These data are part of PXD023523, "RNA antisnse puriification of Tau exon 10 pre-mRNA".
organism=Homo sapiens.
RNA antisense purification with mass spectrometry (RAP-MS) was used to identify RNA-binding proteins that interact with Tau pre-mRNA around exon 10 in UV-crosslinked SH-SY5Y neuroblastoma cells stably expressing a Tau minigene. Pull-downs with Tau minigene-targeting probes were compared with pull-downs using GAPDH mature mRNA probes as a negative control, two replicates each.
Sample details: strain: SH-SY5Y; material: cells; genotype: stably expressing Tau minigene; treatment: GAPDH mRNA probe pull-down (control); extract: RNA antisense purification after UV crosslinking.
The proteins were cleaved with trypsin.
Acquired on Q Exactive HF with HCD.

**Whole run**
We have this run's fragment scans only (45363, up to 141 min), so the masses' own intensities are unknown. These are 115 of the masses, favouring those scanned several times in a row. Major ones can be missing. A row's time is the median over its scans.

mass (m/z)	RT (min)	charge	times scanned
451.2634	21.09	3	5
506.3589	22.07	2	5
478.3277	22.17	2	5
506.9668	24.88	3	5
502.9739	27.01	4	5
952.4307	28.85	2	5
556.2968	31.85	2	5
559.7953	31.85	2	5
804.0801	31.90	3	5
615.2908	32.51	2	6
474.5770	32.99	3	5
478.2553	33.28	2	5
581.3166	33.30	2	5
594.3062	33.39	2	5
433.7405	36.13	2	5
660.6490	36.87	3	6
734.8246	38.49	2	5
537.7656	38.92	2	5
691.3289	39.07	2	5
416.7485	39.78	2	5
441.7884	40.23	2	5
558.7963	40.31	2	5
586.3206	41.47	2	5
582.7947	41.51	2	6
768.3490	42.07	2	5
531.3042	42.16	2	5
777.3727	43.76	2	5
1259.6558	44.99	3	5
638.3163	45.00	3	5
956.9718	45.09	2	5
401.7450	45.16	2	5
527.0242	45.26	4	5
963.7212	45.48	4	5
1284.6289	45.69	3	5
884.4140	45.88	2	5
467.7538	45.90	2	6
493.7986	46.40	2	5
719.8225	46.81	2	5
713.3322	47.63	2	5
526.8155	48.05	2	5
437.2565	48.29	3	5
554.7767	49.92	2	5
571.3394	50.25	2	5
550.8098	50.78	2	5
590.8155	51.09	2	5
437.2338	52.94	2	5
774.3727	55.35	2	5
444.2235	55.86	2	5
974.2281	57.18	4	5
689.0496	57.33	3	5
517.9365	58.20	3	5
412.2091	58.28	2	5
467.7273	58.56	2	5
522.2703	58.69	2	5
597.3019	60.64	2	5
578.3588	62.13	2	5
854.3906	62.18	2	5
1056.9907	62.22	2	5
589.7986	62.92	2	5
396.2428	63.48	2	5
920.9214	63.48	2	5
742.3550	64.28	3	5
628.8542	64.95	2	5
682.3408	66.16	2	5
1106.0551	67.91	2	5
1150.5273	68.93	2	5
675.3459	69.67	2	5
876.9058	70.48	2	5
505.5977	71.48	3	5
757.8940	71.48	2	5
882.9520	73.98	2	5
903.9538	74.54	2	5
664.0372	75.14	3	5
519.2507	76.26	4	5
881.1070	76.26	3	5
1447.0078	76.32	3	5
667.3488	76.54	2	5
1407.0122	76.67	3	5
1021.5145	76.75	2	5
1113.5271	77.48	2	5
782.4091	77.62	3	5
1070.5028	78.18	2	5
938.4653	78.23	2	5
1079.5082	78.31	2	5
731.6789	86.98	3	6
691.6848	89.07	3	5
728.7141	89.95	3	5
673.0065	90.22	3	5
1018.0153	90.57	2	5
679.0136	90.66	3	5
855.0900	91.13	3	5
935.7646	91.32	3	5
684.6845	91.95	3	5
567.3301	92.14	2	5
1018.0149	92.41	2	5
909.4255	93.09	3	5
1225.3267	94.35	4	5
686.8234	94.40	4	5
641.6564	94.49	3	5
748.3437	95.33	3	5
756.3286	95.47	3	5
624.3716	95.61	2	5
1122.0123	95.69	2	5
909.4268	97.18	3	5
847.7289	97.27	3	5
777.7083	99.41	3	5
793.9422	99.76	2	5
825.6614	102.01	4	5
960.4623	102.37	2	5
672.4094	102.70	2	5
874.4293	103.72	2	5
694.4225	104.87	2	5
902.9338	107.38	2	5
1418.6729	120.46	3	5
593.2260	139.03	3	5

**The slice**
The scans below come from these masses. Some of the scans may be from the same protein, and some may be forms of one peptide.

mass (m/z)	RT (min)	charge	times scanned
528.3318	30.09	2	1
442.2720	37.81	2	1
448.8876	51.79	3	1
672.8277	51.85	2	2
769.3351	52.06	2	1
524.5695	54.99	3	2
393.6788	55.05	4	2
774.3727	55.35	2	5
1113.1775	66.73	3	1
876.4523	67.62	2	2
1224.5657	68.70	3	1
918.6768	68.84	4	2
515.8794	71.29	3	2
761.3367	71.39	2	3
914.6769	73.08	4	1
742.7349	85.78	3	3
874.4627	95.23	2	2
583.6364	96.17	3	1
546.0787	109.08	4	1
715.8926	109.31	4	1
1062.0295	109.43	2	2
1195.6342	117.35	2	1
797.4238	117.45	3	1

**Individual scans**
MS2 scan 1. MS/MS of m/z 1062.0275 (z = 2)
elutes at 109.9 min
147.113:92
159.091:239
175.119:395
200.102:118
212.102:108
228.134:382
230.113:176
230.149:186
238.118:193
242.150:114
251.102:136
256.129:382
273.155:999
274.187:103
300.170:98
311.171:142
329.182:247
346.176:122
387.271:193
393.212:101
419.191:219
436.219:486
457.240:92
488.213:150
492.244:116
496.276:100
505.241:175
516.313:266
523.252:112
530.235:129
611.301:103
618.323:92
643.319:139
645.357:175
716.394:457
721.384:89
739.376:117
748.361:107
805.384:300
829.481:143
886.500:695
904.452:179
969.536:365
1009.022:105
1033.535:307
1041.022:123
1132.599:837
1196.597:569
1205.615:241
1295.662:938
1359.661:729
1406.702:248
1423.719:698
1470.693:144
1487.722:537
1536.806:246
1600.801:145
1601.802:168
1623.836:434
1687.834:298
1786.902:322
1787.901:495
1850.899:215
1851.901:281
Peak assignments:
y1 175.119
y2 274.187
y3 387.271
y4 516.313
y5 645.357
y6 716.394
y7 829.481
y8 886.500
y9 1033.535
y10 1196.597
y11 1359.661
y12 1487.722
y13 1600.801
y14 1687.834
y15 1850.899
b2 273.155
b3 436.219
b4 523.252
y9-CH4SO 969.536
y10-CH4SO 1132.599
y11-CH4SO 1295.662
y12-CH4SO 1423.719
y12-NH3 1470.693
y13-CH4SO 1536.806
y14-CH4SO 1623.836
y15-CH4SO 1786.902
b2-NH3 256.129
b3-NH3 419.191
b4-H2O 505.241
b5-H2O 618.323
int(LQ) 242.150
int(YS) 251.102
int(SLQ-H2O) 311.171
int(SLQ) 329.182
int(YSLQ) 492.244
y13 isotope 1601.802
y15-CH4SO isotope 1787.901
y15 isotope 1851.901
Rank 1: TK[+43.0058]YSLQYYM[+15.9949]GLAEELVR
Conf.: 85%
Protein: Pyruvate carboxylase, mitochondrial (PC, P11498)

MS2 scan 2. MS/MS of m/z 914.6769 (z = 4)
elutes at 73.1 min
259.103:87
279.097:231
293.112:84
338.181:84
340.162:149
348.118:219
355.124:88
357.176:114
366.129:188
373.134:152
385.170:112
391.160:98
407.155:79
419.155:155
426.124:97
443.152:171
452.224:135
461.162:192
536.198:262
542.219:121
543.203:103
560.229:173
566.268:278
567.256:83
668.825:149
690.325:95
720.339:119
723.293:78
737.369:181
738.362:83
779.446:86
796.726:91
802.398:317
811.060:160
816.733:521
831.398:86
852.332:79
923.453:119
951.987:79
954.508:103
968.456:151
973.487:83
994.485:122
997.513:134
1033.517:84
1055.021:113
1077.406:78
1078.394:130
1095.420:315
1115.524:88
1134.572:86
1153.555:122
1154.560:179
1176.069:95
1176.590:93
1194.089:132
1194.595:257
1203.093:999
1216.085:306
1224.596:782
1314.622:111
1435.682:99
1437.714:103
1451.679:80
Peak assignments:
y7 779.446
y9 997.513
y10 1134.572
y17++ 973.487
y18++ 1055.021
y21++ 1176.069
y22++ 1224.596
y22+++ 816.733
b3 259.103
b5 461.162
b6 560.229
b7 723.293
b8 852.332
b10 1095.420
y22-NH3++ 1216.085
b5-H2O 443.152
b6-H2O 542.219
b6-NH3 543.203
b10-H2O 1077.406
b10-NH3 1078.394
int(PGGQ) 340.162
int(ENE-H2O) 355.124
int(NEI) 357.176
int(ENE) 373.134
int(YEN) 407.155
int(YENE) 536.198
Rank 1: SGNSDVYENEIPGGQYTNLHFQAHSMGLGSK[+43.0058]FK
Conf.: 30%
Protein: Pyruvate carboxylase, mitochondrial (PC, P11498), if the peptide is right

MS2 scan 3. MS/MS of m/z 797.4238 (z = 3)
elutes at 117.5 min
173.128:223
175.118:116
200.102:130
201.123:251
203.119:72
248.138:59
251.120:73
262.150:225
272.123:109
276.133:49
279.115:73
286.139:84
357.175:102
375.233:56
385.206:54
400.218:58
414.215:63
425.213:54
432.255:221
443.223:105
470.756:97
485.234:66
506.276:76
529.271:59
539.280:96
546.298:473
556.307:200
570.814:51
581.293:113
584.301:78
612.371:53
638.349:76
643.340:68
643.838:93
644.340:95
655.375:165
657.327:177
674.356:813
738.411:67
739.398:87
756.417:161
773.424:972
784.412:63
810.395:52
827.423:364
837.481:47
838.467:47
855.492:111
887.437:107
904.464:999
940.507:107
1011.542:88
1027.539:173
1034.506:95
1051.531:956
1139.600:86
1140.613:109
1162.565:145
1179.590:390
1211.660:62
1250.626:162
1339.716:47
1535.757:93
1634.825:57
Peak assignments: none made
Rank 1: no reliable match

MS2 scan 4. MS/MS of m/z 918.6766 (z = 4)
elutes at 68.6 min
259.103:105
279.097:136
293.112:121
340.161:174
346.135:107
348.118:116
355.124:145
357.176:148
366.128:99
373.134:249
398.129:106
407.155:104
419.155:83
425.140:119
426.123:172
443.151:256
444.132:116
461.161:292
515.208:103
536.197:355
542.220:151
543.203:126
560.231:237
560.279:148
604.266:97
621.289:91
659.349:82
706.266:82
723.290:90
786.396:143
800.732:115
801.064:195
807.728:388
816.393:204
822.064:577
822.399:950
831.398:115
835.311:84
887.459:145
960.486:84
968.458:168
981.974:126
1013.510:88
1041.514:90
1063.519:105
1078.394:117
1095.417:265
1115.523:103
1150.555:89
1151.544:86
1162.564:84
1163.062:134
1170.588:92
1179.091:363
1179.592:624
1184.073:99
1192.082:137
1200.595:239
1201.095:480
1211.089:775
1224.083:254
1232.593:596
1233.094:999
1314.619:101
Peak assignments: none made
Rank 1: unidentified

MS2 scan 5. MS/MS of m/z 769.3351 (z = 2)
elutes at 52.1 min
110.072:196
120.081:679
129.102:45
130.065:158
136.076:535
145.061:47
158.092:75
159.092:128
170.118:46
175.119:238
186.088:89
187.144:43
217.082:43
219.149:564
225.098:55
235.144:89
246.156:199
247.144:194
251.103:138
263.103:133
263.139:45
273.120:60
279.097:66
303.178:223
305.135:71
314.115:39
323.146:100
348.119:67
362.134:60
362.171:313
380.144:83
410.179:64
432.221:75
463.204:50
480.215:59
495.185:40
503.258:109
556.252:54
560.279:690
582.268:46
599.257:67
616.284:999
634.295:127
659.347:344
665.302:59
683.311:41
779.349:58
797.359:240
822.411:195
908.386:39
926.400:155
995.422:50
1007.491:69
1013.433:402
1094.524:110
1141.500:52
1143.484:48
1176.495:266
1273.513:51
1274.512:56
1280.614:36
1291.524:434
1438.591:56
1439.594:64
Peak assignments:
y1 175.119
y2 246.156
y3 303.178
y4 432.221
y5 634.295
y6 797.359
y7 926.400
y8 1013.433
y9 1176.495
y10 1291.524
y11 1438.591
b2 247.144
b3 362.171
y1-NH3 158.092
y5-H2O 616.284
y6-H2O 779.349
y7-H2O 908.386
y8-H2O 995.422
y10-H2O 1273.513
b10-H2O 1274.512
a2 219.149
int(SE) 217.082
int(YS) 251.103
int(FD) 263.103
int(DY) 279.097
int(YSE-H2O) 362.134
int(YSE) 380.144
int(EYW[+15.9949]) 495.185
immonium F 120.081
immonium Y 136.076
immonium W 159.092
y11 isotope 1439.594
Rank 1: VFDYSEYW[+15.9949]EGAR
Conf.: 90%
Protein: Pyruvate carboxylase, mitochondrial (PC, P11498)

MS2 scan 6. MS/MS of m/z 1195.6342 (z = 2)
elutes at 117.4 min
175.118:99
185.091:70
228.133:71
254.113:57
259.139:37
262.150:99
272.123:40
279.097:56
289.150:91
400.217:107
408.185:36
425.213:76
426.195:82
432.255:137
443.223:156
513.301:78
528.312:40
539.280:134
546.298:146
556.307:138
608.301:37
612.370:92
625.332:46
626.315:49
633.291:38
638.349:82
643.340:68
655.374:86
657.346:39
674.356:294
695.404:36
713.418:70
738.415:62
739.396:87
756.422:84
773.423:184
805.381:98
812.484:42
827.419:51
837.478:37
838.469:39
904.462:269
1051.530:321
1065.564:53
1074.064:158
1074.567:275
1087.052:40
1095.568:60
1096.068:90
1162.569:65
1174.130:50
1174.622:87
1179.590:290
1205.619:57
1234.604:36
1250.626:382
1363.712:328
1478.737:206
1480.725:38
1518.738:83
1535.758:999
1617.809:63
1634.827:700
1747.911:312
Peak assignments:
y1 175.118
y2 262.150
y4 432.255
y5 546.298
y6 674.356
y7 773.423
y8 904.462
y9 1051.530
y10 1179.590
y11 1250.626
y12 1363.712
y13 1478.737
y14 1535.758
y15 1634.827
y16 1747.911
y20++ 1095.568
b6 643.340
b7 756.422
y10-NH3 1162.569
y14-NH3 1518.738
y20-NH3++ 1087.052
b6-H2O 625.332
b6-NH3 626.315
b7-H2O 738.415
b7-NH3 739.396
b8-H2O 837.478
b8-NH3 838.469
int(PS) 185.091
int(VQ) 228.133
int(PSS-H2O) 254.113
int(SK[+43.0058]) 259.139
int(PSS) 272.123
int(PSSK[+43.0058]) 443.223
int(PSSK[+43.0058]I) 556.307
int(PSSK[+43.0058]IV) 655.374
y20++ isotope 1096.068
Rank 1: VTPSSK[+43.0058]IVGDLAQFMVQNGLSR
Conf.: 85%
Protein: Pyruvate carboxylase, mitochondrial (PC, P11498)

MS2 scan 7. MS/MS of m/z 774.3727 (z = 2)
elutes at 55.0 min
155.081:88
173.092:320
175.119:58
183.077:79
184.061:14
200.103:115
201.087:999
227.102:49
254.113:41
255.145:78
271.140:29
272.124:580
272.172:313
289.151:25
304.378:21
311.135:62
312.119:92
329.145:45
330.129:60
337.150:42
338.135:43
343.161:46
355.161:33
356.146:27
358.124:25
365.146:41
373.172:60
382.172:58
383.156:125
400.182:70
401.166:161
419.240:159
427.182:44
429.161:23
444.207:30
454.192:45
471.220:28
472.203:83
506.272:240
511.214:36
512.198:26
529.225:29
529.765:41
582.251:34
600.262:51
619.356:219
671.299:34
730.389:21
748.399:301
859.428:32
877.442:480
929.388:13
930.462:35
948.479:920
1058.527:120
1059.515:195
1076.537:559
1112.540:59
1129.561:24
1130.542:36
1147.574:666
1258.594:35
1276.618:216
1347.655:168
Peak assignments:
y1 175.119
y2 272.172
y3 419.240
y4 506.272
y5 619.356
y6 748.399
y7 877.442
y8 948.479
y9 1076.537
y10 1147.574
y11 1276.618
y12 1347.655
b2 201.087
b3 272.124
b4 401.166
b5 472.203
b6 600.262
b7 671.299
b9 929.388
y2-NH3 255.145
y6-H2O 730.389
y7-H2O 859.428
y8-H2O 930.462
y9-H2O 1058.527
y9-NH3 1059.515
y9-H2O++ 529.765
y10-H2O 1129.561
y10-NH3 1130.542
b2-H2O 183.077
b3-H2O 254.113
b4-H2O 383.156
b5-H2O 454.192
b6-H2O 582.251
a2 173.092
a4 373.172
a5 444.207
int(AQ) 200.103
int(AQA) 271.140
int(EAQ-H2O) 311.135
int(EAE-H2O) 312.119
int(EAQ) 329.145
int(EAE) 330.129
int(AEAQ) 400.182
Rank 1: AEAEAQAEELSFPR
Conf.: 99%
Protein: Pyruvate carboxylase, mitochondrial (PC, P11498)

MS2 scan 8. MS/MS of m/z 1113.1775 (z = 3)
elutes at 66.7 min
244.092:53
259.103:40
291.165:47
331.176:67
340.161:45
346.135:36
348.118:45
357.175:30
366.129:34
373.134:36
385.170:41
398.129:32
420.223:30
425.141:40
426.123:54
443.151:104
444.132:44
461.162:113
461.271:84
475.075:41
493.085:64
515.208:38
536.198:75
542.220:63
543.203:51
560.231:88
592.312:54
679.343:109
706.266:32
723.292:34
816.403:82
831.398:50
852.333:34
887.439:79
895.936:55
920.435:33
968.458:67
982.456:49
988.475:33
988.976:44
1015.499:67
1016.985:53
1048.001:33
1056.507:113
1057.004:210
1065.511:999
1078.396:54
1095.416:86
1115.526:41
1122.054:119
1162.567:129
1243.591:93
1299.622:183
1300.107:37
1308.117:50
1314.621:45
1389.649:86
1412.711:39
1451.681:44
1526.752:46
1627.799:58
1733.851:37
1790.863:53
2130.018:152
Peak assignments:
y3 291.165
y5 461.271
y6 592.312
y7 679.343
y8 816.403
y9 887.439
y10 1015.499
y11 1162.567
y12 1299.622
y13 1412.711
y14 1526.752
y15 1627.799
y16 1790.863
y16++ 895.936
y18++ 988.475
y19++ 1016.985
y20 2130.018
y20++ 1065.511
y21++ 1122.054
y23++ 1243.591
y24++ 1308.117
y25++ 1389.649
b3 259.103
b4 346.135
b5 461.162
b6 560.231
b7 723.292
b8 852.333
b10 1095.416
y20-H2O++ 1056.507
y20-NH3++ 1057.004
b5-H2O 443.151
b5-NH3 444.132
b6-H2O 542.220
b6-NH3 543.203
b7-NH3 706.266
b10-NH3 1078.396
int(EN) 244.092
int(PGGQ) 340.161
int(NEI) 357.175
int(ENE) 373.134
int(YENE) 536.198
y18++ isotope 988.976
Rank 1: SGNSDVYENEIPGGQYTNLHFQAHSMGLGSK
Conf.: 99%
Protein: Pyruvate carboxylase, mitochondrial (PC, P11498)

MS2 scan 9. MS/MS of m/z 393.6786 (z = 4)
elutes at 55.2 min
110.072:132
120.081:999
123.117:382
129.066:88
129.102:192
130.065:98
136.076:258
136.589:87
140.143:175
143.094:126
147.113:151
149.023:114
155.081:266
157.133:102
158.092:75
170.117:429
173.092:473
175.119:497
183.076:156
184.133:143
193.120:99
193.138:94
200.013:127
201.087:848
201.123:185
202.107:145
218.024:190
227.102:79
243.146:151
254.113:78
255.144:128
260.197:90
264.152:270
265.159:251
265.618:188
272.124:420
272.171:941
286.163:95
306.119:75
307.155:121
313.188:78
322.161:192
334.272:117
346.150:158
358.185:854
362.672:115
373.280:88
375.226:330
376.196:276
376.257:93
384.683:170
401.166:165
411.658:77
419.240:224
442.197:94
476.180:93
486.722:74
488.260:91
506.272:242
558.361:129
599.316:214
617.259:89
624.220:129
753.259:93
Compared with scan 7, this peptide measures about 23.95 Da heavier. Recurring here: scan 7's b2, b3, b4, y1, y2, y3 and y4.
Peak assignments:
y1 175.119
y2 272.171
y2++ 136.589
y3 419.240
y4 506.272
y8++ 486.722
b2 201.087
b3 272.124
b4 401.166
y1-NH3 158.092
y2-NH3 255.144
y4-H2O 488.260
y7-H2O++ 442.197
b2-H2O 183.076
b3-H2O 254.113
a2 173.092
int(LS) 201.123
immonium F 120.081
Rank 1: AEAEAQAEELSFPR, carrying an aluminium ion in place of three protons (+23.958 Da) at an undetermined site
Conf.: 90%
Protein: Pyruvate carboxylase, mitochondrial (PC, P11498)

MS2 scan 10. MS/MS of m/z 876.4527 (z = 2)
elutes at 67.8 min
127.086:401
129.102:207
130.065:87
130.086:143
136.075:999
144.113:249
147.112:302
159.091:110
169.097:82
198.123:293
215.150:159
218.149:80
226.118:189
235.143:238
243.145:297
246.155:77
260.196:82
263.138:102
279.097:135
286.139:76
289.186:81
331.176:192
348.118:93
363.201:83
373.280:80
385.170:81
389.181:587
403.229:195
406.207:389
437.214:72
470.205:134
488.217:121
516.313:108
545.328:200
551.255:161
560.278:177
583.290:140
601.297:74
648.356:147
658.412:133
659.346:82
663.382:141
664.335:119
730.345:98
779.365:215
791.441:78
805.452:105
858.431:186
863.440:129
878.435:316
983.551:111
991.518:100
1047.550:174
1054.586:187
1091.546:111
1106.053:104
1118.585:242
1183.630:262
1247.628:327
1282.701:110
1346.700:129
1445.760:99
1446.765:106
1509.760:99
Peak assignments:
y1 147.112
y2 260.196
y3 373.280
y5 545.328
y6 658.412
y7 805.452
y7++ 403.229
y9 1047.550
y10 1118.585
y11 1247.628
y12 1346.700
y13 1509.760
b2 243.145
b3 406.207
y1-H2O 129.102
y1-NH3 130.086
y9-CH4SO 983.551
y10-CH4SO 1054.586
y11-CH4SO 1183.630
y12-CH4SO 1282.701
y13-CH4SO 1445.760
b2-NH3 226.118
b3-NH3 389.181
a1 144.113
a2 215.150
int(YV-CO) 235.143
int(YV) 263.138
int(LGD) 286.139
immonium Y 136.075
y13-CH4SO isotope 1446.765
Rank 1: K[+43.0058]AYVEANQM[+15.9949]LGDLIK
Conf.: 90%
Protein: Pyruvate carboxylase, mitochondrial (PC, P11498)

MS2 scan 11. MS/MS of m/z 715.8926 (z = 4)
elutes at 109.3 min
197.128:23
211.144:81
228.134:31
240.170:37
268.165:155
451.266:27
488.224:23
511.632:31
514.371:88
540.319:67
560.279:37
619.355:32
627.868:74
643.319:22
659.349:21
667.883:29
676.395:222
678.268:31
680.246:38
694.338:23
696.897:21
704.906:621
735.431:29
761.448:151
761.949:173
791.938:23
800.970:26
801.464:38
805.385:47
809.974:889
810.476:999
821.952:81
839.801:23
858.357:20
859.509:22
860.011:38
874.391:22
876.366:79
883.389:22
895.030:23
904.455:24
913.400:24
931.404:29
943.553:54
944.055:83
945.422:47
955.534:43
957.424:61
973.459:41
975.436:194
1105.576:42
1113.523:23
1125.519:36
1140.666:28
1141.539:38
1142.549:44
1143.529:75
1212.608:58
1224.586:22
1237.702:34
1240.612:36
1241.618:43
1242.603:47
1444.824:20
Peak assignments:
y4 514.371
y11++ 627.868
y12++ 676.395
y12+++ 451.266
y13++ 704.906
y14++ 761.448
y15++ 809.974
y15+++ 540.319
y16++ 859.509
y17++ 895.030
y18++ 943.553
b7 680.246
b9 876.366
b10 975.436
b12 1143.529
b13 1242.603
y11-NH3 1237.702
y11-NH3++ 619.355
y12-NH3++ 667.883
y15-H2O++ 800.970
y15-NH3++ 801.464
b9-H2O 858.357
b10-H2O 957.424
b12-H2O 1125.519
b13-H2O 1224.586
a3 228.134
int(PV) 197.128
int(PI) 211.144
int(VPA) 268.165
y14++ isotope 761.949
y15++ isotope 810.476
y16++ isotope 860.011
y18++ isotope 944.055
Rank 1: ASPSPTDPVVPAVPIGPPPAGFRDILLR + an aluminium ion in place of three protons (+23.958 Da) (site open)
Conf.: 40%
Protein: Pyruvate carboxylase, mitochondrial (PC, P11498), if the peptide is right

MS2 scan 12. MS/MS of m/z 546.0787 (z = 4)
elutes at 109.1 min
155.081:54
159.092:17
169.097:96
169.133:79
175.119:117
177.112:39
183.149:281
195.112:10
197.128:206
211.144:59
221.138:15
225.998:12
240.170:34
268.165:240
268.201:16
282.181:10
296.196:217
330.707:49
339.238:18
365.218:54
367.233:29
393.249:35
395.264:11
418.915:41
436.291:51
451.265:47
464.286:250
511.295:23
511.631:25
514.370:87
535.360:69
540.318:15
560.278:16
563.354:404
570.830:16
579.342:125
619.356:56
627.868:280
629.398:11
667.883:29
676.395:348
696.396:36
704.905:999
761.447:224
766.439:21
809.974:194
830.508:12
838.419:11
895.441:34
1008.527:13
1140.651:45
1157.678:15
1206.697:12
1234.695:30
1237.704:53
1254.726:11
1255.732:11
Peak assignments:
y1 175.119
y4 514.370
y5 629.398
y10 1157.678
y10++ 579.342
y11 1254.726
y11++ 627.868
y11+++ 418.915
y12++ 676.395
y12+++ 451.265
y13++ 704.905
y14++ 761.447
y15++ 809.974
y15+++ 540.318
b2 197.128
b3 296.196
b4 393.249
b5 464.286
b6 563.354
b9 830.508
y10-NH3 1140.651
y10-NH3++ 570.830
y11-NH3 1237.704
y11-NH3++ 619.356
y12-NH3++ 667.883
y13-NH3++ 696.396
a2 169.133
a3 268.201
a5 436.291
a6 535.360
int(GP) 155.081
int(PA) 169.097
int(PI-CO) 183.149
int(PP) 195.112
int(PI) 211.144
int(VPA) 268.165
int(PAVP) 365.218
int(VVPA) 367.233
y11 isotope 1255.732
Rank 1: PVVPAVPIGPPPAGFRDILLR
Conf.: 99%
Protein: Pyruvate carboxylase, mitochondrial (PC, P11498)

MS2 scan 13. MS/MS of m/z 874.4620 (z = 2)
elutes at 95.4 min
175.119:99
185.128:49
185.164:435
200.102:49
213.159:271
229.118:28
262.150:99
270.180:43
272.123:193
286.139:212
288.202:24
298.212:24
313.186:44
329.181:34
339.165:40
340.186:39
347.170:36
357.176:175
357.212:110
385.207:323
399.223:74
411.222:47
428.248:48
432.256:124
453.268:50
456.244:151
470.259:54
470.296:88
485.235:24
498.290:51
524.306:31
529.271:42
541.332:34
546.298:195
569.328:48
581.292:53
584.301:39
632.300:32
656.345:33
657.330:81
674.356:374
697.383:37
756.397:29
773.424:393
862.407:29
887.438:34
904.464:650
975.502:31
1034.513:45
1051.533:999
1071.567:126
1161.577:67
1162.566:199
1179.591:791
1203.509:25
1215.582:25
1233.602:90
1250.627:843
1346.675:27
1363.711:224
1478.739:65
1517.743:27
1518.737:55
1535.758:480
Compared with scan 6, this peptide measures about 642.34 Da lighter. Recurring here: scan 6's y7, y8, y9, y10, y11, y12, y13 and y14.
Peak assignments:
y1 175.119
y2 262.150
y4 432.256
y5 546.298
y6 674.356
y7 773.424
y8 904.464
y9 1051.533
y10 1179.591
y11 1250.627
y12 1363.711
y13 1478.739
y14 1535.758
b2 213.159
b3 270.180
b4 385.207
b5 498.290
b6 569.328
b7 697.383
b9 975.502
y5-NH3 529.271
y6-H2O 656.345
y6-NH3 657.330
y7-NH3 756.397
y8-NH3 887.438
y9-NH3 1034.513
y10-H2O 1161.577
y10-NH3 1162.566
y10-H2O++ 581.292
y11-NH3 1233.602
y12-NH3 1346.675
y14-H2O 1517.743
y14-NH3 1518.737
a2 185.164
a4 357.212
a5 470.296
a6 541.332
int(LA) 185.128
int(AQ) 200.102
int(DL) 229.118
int(VGD) 272.123
int(GDL) 286.139
int(LAQ) 313.186
int(AQF) 347.170
int(GDLA) 357.176
Rank 1: IVGDLAQFMVQNGLSR
Conf.: 99%
Protein: Pyruvate carboxylase, mitochondrial (PC, P11498)

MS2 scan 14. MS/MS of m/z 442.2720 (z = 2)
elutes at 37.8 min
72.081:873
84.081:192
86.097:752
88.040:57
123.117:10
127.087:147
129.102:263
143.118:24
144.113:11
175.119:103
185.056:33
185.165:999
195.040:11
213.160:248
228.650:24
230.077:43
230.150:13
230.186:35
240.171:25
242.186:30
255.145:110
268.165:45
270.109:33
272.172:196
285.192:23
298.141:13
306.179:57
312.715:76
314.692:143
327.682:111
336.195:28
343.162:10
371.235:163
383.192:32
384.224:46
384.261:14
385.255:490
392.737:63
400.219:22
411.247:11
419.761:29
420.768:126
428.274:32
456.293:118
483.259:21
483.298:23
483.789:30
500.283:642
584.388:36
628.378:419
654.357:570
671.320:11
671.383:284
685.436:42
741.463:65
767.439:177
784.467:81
Peak assignments:
y1 175.119
y2 272.172
y3 385.255
y4 500.283
y5 671.383
y5++ 336.195
y6 784.467
y6++ 392.737
b2 213.160
b3 384.261
y2-NH3 255.145
y4-NH3 483.259
y5-NH3 654.357
y5-NH3++ 327.682
y6-NH3 767.439
y6-NH3++ 384.224
a2 185.165
int(LK[+43.0058]) 285.192
int(LK[+43.0058]D) 400.219
immonium V 72.081
immonium L/I 86.097
immonium D 88.040
Rank 1: VLK[+43.0058]DLPR
Conf.: 90%
Protein: Pyruvate carboxylase, mitochondrial (PC, P11498)

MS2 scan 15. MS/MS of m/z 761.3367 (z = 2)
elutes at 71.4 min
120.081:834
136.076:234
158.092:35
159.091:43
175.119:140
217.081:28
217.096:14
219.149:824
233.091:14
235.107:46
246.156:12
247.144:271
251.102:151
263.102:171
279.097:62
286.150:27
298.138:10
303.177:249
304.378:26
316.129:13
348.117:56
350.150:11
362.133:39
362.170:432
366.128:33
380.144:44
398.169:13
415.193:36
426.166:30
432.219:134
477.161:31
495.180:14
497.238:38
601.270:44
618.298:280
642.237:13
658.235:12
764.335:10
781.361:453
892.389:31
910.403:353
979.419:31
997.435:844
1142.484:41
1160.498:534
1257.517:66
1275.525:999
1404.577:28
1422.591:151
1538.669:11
Compared with scan 5, this peptide measures about 16.00 Da lighter. Recurring here: that scan's b2, b3, y1, y2, y3 and y4. Moved by the same mass: that scan's y5 to 618.298, y6 to 781.361, y7 to 910.403, y8 to 997.435, y9 to 1160.498.
Peak assignments:
y1 175.119
y2 246.156
y3 303.177
y4 432.219
y5 618.298
y6 781.361
y7 910.403
y8 997.435
y9 1160.498
y10 1275.525
y11 1422.591
b2 247.144
b3 362.170
y1-NH3 158.092
y3-NH3 286.150
y4-NH3 415.193
y5-NH3 601.270
y6-NH3 764.335
y7-H2O 892.389
y8-H2O 979.419
y9-H2O 1142.484
y10-H2O 1257.517
y11-H2O 1404.577
a2 219.149
int(SE) 217.081
int(YS-H2O) 233.091
int(FD-CO) 235.107
int(YS) 251.102
int(FD) 263.102
int(DY) 279.097
int(WE) 316.129
int(DYS-H2O) 348.117
int(YW) 350.150
int(YSE-H2O) 362.133
int(DYS) 366.128
int(YSE) 380.144
int(FDY) 426.166
immonium F 120.081
immonium Y 136.076
immonium W 159.091
Rank 1: VFDYSEYWEGAR
Conf.: 99%
Protein: Pyruvate carboxylase, mitochondrial (PC, P11498)

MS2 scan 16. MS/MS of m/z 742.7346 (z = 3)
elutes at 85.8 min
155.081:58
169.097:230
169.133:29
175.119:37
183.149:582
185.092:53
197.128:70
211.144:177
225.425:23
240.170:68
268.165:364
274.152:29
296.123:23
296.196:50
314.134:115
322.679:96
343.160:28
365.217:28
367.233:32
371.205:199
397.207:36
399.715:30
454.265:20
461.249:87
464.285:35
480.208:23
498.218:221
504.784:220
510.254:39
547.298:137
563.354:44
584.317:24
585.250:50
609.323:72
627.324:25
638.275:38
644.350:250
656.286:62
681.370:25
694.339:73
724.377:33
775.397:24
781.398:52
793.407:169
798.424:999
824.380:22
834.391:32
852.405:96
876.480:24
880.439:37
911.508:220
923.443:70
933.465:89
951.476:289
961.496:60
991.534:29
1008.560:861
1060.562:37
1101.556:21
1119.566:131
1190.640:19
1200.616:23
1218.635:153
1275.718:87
Peak assignments:
y1 175.119
y5 547.298
y5++ 274.152
y6 644.350
y6++ 322.679
y7++ 371.205
y8 798.424
y8++ 399.715
y9 911.508
y10 1008.560
y10++ 504.784
y13 1275.718
b4 343.160
b7 656.286
b9 852.405
b10 951.476
b12 1119.566
b13 1218.635
y6-NH3 627.324
y7-NH3 724.377
y8-NH3 781.398
y10-NH3 991.534
b7-H2O 638.275
b9-H2O 834.391
b10-H2O 933.465
b12-H2O 1101.556
b13-H2O 1200.616
a13 1190.640
int(GP) 155.081
int(PA) 169.097
int(PV-CO) 169.133
int(PI-CO) 183.149
int(SP) 185.092
int(PV) 197.128
int(PI) 211.144
int(VPA) 268.165
int(PTD-H2O) 296.123
int(PVV) 296.196
int(PTD) 314.134
int(PAVP) 365.217
int(VVPA) 367.233
int(PVVPA) 464.285
int(PSPTD) 498.218
int(PTDPV) 510.254
int(PVVPAV) 563.354
int(PTDPVV) 609.323
Rank 1: ASPSPTDPVVPAVPIGPPPAGFR
Conf.: 99%
Protein: Pyruvate carboxylase, mitochondrial (PC, P11498)

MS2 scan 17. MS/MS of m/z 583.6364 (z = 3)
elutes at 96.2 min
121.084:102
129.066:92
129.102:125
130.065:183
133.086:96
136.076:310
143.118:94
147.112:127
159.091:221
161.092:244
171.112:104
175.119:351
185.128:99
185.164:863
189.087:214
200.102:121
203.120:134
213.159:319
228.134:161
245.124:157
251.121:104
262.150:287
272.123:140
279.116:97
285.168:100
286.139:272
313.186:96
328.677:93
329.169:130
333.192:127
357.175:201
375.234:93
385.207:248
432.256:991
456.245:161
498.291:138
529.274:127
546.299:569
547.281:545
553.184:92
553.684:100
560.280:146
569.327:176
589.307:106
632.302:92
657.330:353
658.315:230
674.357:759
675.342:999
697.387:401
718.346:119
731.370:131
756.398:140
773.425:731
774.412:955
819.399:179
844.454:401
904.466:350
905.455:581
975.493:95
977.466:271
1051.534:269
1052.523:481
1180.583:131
Against scan 13, this peptide measures about 0.98 Da heavier. Recurring here: scan 13's b4, b5, b6, b7, b9, y1, y2 and y4. Moved by the same mass: that scan's y5 to 547.281, y6 to 675.342, y7 to 774.412, y8 to 905.455, y9 to 1052.523.
Peak assignments:
y1 175.119
y2 262.150
y3 375.234
y4 432.256
y5 547.281
y6 675.342
y7 774.412
y8 905.455
y9 1052.523
y10 1180.583
b2 213.159
b4 385.207
b5 498.291
b6 569.327
b7 697.387
b8 844.454
b9 975.493
y2-NH3 245.124
y5-H2O 529.274
y6-H2O 657.330
y6-NH3 658.315
y6-H2O++ 329.169
y7-H2O 756.398
a2 185.164
int(GL-CO) 143.118
int(GL) 171.112
int(LA) 185.128
int(AQ) 200.102
int(VQ) 228.134
int(FM-CO) 251.121
int(VGD) 272.123
int(FM) 279.116
int(GDL) 286.139
int(LAQ) 313.186
int(GDLA) 357.175
Rank 1: IVGDLAQFMVQN[+0.9840]GLSR
Conf.: 85%
Runners-up: IVGDLAQFMVQ[+0.9840]NGLSR, probability 10%
Positional isomers that this scan does not fully resolve.
Protein: Pyruvate carboxylase, mitochondrial (PC, P11498)

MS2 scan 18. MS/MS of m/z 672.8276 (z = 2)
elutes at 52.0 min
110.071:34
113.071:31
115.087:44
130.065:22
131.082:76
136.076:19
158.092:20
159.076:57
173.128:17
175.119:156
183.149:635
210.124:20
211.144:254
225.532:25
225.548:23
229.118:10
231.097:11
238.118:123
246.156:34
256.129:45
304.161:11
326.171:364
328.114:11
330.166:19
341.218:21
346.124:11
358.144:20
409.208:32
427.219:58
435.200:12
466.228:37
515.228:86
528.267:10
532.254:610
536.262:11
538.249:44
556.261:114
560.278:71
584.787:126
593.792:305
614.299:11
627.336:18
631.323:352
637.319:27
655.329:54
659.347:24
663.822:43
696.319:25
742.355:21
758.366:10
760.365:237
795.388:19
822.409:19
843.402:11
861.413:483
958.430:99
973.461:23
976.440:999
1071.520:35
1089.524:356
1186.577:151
Peak assignments:
y1 175.119
y2 304.161
y3 435.200
y4 532.254
y5 631.323
y6 760.365
y7 861.413
y8 976.440
y9 1089.524
y10 1186.577
y10++ 593.792
b2 159.076
b3 256.129
y1-NH3 158.092
y4-NH3 515.228
y5-NH3 614.299
y6-H2O 742.355
y7-H2O 843.402
y8-H2O 958.430
y9-H2O 1071.520
y9-H2O++ 536.262
y10-H2O++ 584.787
b3-H2O 238.118
b5-H2O 466.228
b7-H2O 696.319
b8-H2O 795.388
a2 131.082
p-H2O++ 663.822
int(PL-CO) 183.149
int(PL) 211.144
int(LD) 229.118
int(TE) 231.097
int(PLD) 326.171
int(DTE-H2O) 328.114
int(LDT) 330.166
int(DTE) 346.124
int(PME) 358.144
int(TPLD) 427.219
int(PLDTE) 556.261
int(PLDTEV) 655.329
Rank 1: GTPLDTEVPMER
Conf.: 99%
Protein: Pyruvate carboxylase, mitochondrial (PC, P11498)

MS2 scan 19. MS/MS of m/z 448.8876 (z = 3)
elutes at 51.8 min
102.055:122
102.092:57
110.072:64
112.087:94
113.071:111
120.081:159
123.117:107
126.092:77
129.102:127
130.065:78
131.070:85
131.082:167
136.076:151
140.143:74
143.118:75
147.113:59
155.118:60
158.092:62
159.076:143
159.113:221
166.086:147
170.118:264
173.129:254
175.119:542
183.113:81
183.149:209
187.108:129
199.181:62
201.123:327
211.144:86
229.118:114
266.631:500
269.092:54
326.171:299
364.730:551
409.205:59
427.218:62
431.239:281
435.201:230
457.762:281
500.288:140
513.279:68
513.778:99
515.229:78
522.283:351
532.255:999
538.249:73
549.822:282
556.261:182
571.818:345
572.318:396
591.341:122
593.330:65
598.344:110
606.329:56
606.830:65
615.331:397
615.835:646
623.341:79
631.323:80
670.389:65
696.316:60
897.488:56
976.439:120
The same neutral mass as scan 18, at another charge and at about the same time. Shared peaks include that scan's b2, y1, y3, y4, y5 and y8.
Peak assignments:
y1 175.119
y3 435.201
y4 532.255
y4++ 266.631
y5 631.323
y8 976.439
b2 159.076
y1-NH3 158.092
y4-NH3 515.229
b7-H2O 696.316
a2 131.082
int(PLD) 326.171
int(TPLD) 427.218
int(PLDTE) 556.261
immonium E 102.055
immonium R-NH3 112.087
Rank 1: GTPLDTEVPMER
Conf.: 99%
Protein: Pyruvate carboxylase, mitochondrial (PC, P11498)

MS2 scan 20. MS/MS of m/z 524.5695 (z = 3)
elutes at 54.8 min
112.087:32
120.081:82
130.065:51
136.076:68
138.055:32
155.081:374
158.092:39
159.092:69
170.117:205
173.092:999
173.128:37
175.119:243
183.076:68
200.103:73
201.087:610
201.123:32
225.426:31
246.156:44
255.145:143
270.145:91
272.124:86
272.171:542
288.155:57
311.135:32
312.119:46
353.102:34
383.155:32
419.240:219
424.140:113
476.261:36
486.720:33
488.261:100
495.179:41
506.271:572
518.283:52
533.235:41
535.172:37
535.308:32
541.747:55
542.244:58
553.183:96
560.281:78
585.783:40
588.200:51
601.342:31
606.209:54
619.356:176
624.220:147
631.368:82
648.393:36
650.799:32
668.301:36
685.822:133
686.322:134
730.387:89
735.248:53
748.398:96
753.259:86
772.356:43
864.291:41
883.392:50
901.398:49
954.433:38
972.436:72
Same neutral mass as scan 9, in a different charge state and at about the same time. Shared peaks include scan 9's b2, b3, y1, y2, y3, y4 and y8++.
Peak assignments:
y1 175.119
y2 272.171
y3 419.240
y4 506.271
y5 619.356
y6 748.398
y7 901.398
y8 972.436
y8++ 486.720
b2 201.087
b3 272.124
y1-NH3 158.092
y2-NH3 255.145
y4-H2O 488.261
y5-H2O 601.342
y6-H2O 730.387
y7-H2O 883.392
y8-H2O 954.433
y9-H2O++ 541.747
b2-H2O 183.076
b4-H2O 383.155
a2 173.092
int(LS-CO) 173.128
int(AQ) 200.103
int(LS) 201.123
int(QAE[+23.9581]) 353.102
int(AQAE[+23.9581]) 424.140
immonium R-NH3 112.087
immonium F 120.081
y9-H2O++ isotope 542.244
Rank 1: AEAEAQAEELSFPR with an aluminium ion in place of three protons (+23.958 Da); the site is not settled
Conf.: 90%
Protein: Pyruvate carboxylase, mitochondrial (PC, P11498)

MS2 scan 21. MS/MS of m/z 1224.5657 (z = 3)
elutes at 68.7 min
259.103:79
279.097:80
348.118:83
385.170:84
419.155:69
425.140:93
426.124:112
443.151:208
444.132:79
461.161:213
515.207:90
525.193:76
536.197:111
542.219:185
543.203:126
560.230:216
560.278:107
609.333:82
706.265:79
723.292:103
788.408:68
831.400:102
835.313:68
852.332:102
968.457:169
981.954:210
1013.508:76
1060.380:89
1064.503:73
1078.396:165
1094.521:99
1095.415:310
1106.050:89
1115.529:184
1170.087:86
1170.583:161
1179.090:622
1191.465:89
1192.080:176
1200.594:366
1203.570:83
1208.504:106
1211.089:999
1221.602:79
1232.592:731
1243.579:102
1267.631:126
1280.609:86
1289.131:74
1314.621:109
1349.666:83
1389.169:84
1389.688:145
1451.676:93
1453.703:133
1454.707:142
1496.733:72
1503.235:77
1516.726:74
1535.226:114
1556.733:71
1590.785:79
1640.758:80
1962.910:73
Peak assignments:
y5 609.333
y9 1013.508
y11 1221.602
y12 1349.666
y13 1496.733
y22++ 1232.592
y23++ 1289.131
y27++ 1556.733
b3 259.103
b5 461.161
b6 560.230
b7 723.292
b8 852.332
b10 1095.415
b11 1208.504
y22-CH4SO++ 1200.594
y23-NH3++ 1280.609
b5-H2O 443.151
b5-NH3 444.132
b6-H2O 542.219
b6-NH3 543.203
b7-NH3 706.265
b8-NH3 835.313
b10-NH3 1078.396
int(YENE) 536.197
Rank 1: SGNSDVYENEIPGGQYTNLHFQAHSM[+15.9949]GLGSK[+43.0058]FK
Conf.: 35%
Protein: Pyruvate carboxylase, mitochondrial (PC, P11498), if the peptide is right

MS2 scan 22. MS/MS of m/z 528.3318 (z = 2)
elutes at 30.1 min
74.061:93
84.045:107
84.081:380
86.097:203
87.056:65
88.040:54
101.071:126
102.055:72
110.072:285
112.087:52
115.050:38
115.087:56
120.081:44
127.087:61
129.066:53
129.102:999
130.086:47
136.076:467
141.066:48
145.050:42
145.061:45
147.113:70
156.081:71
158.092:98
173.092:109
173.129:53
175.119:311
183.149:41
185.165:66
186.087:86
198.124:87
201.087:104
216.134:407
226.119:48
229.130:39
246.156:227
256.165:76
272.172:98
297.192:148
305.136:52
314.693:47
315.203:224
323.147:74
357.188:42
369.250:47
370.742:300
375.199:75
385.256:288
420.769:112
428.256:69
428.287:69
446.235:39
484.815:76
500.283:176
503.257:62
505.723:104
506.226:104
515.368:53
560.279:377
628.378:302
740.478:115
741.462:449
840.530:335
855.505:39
Against scan 14, the neutral mass is about 172.12 Da heavier. Recurring here: scan 14's y1, y2, y3 and y4.
Peak assignments:
y1 175.119
y2 272.172
y3 385.256
y4 500.283
y5 628.378
y5++ 314.693
y6 741.462
y7 840.530
y7++ 420.769
y8++ 484.815
b2 216.134
b3 315.203
b4 428.287
y1-NH3 158.092
b2-H2O 198.124
b3-H2O 297.192
immonium K-NH3 84.081
immonium L/I 86.097
immonium D 88.040
immonium R-NH3 112.087
Rank 1: SKVLKDLPR
Conf.: 99%
Protein: Pyruvate carboxylase, mitochondrial (PC, P11498)

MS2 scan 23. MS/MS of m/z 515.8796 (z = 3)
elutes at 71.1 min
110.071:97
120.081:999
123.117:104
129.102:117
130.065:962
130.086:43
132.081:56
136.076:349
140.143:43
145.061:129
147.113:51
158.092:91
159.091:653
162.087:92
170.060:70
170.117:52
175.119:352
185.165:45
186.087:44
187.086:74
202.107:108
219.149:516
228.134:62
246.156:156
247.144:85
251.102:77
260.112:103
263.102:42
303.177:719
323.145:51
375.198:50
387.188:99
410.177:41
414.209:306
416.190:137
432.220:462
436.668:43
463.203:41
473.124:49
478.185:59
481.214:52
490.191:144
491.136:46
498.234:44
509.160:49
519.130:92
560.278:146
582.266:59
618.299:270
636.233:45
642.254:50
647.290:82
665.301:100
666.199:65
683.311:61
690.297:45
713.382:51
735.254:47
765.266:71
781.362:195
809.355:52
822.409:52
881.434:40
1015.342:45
Peak assignments: none made
Rank 1: no confident match

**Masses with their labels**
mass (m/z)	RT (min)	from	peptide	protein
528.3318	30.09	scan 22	SKVLKDLPR	PC
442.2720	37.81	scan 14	VLK[+43.0058]DLPR	PC
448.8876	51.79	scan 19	GTPLDTEVPMER	PC
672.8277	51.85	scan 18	GTPLDTEVPMER	PC
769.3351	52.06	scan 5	VFDYSEYW[+15.9949]EGAR	PC
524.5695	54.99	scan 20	AEAEAQAEELSFPR with an aluminium ion in place of three protons (+23.958 Da); the site is not settled	PC
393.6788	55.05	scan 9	AEAEAQAEELSFPR, carrying an aluminium ion in place of three protons (+23.958 Da) at an undetermined site	PC
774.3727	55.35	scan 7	AEAEAQAEELSFPR	PC
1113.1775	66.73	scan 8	SGNSDVYENEIPGGQYTNLHFQAHSMGLGSK	PC
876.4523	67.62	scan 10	K[+43.0058]AYVEANQM[+15.9949]LGDLIK	PC
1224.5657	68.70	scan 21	SGNSDVYENEIPGGQYTNLHFQAHSM[+15.9949]GLGSK[+43.0058]FK (only a guess)	PC, if the peptide is right
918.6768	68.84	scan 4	unassigned	-
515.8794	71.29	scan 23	unassigned	-
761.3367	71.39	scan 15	VFDYSEYWEGAR	PC
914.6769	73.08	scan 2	SGNSDVYENEIPGGQYTNLHFQAHSMGLGSK[+43.0058]FK (only a guess)	PC, if the peptide is right
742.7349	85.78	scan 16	ASPSPTDPVVPAVPIGPPPAGFR	PC
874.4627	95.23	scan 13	IVGDLAQFMVQNGLSR	PC
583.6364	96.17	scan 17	IVGDLAQFMVQN[+0.9840]GLSR (site uncertain)	PC
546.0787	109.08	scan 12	PVVPAVPIGPPPAGFRDILLR	PC
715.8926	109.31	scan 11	ASPSPTDPVVPAVPIGPPPAGFRDILLR with an aluminium ion in place of three protons (+23.958 Da); the site is not settled (only a guess)	PC, if the peptide is right
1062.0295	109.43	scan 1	TK[+43.0058]YSLQYYM[+15.9949]GLAEELVR	PC
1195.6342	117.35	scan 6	VTPSSK[+43.0058]IVGDLAQFMVQNGLSR	PC
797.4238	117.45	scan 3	unassigned	-

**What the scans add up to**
- Scans 1, 5, 6, 7, 8, 9, 10, 12, 13, 14, 15, 16, 17, 18, 19, 20 and 22: 12 peptides of Pyruvate carboxylase, mitochondrial (PC, P11498). These scans cover residues 520-547, 716-732, 819-842, 856-886, 892-942 and 965-973 of its 1178 residues. Scans 2, 11 and 21 may belong here too.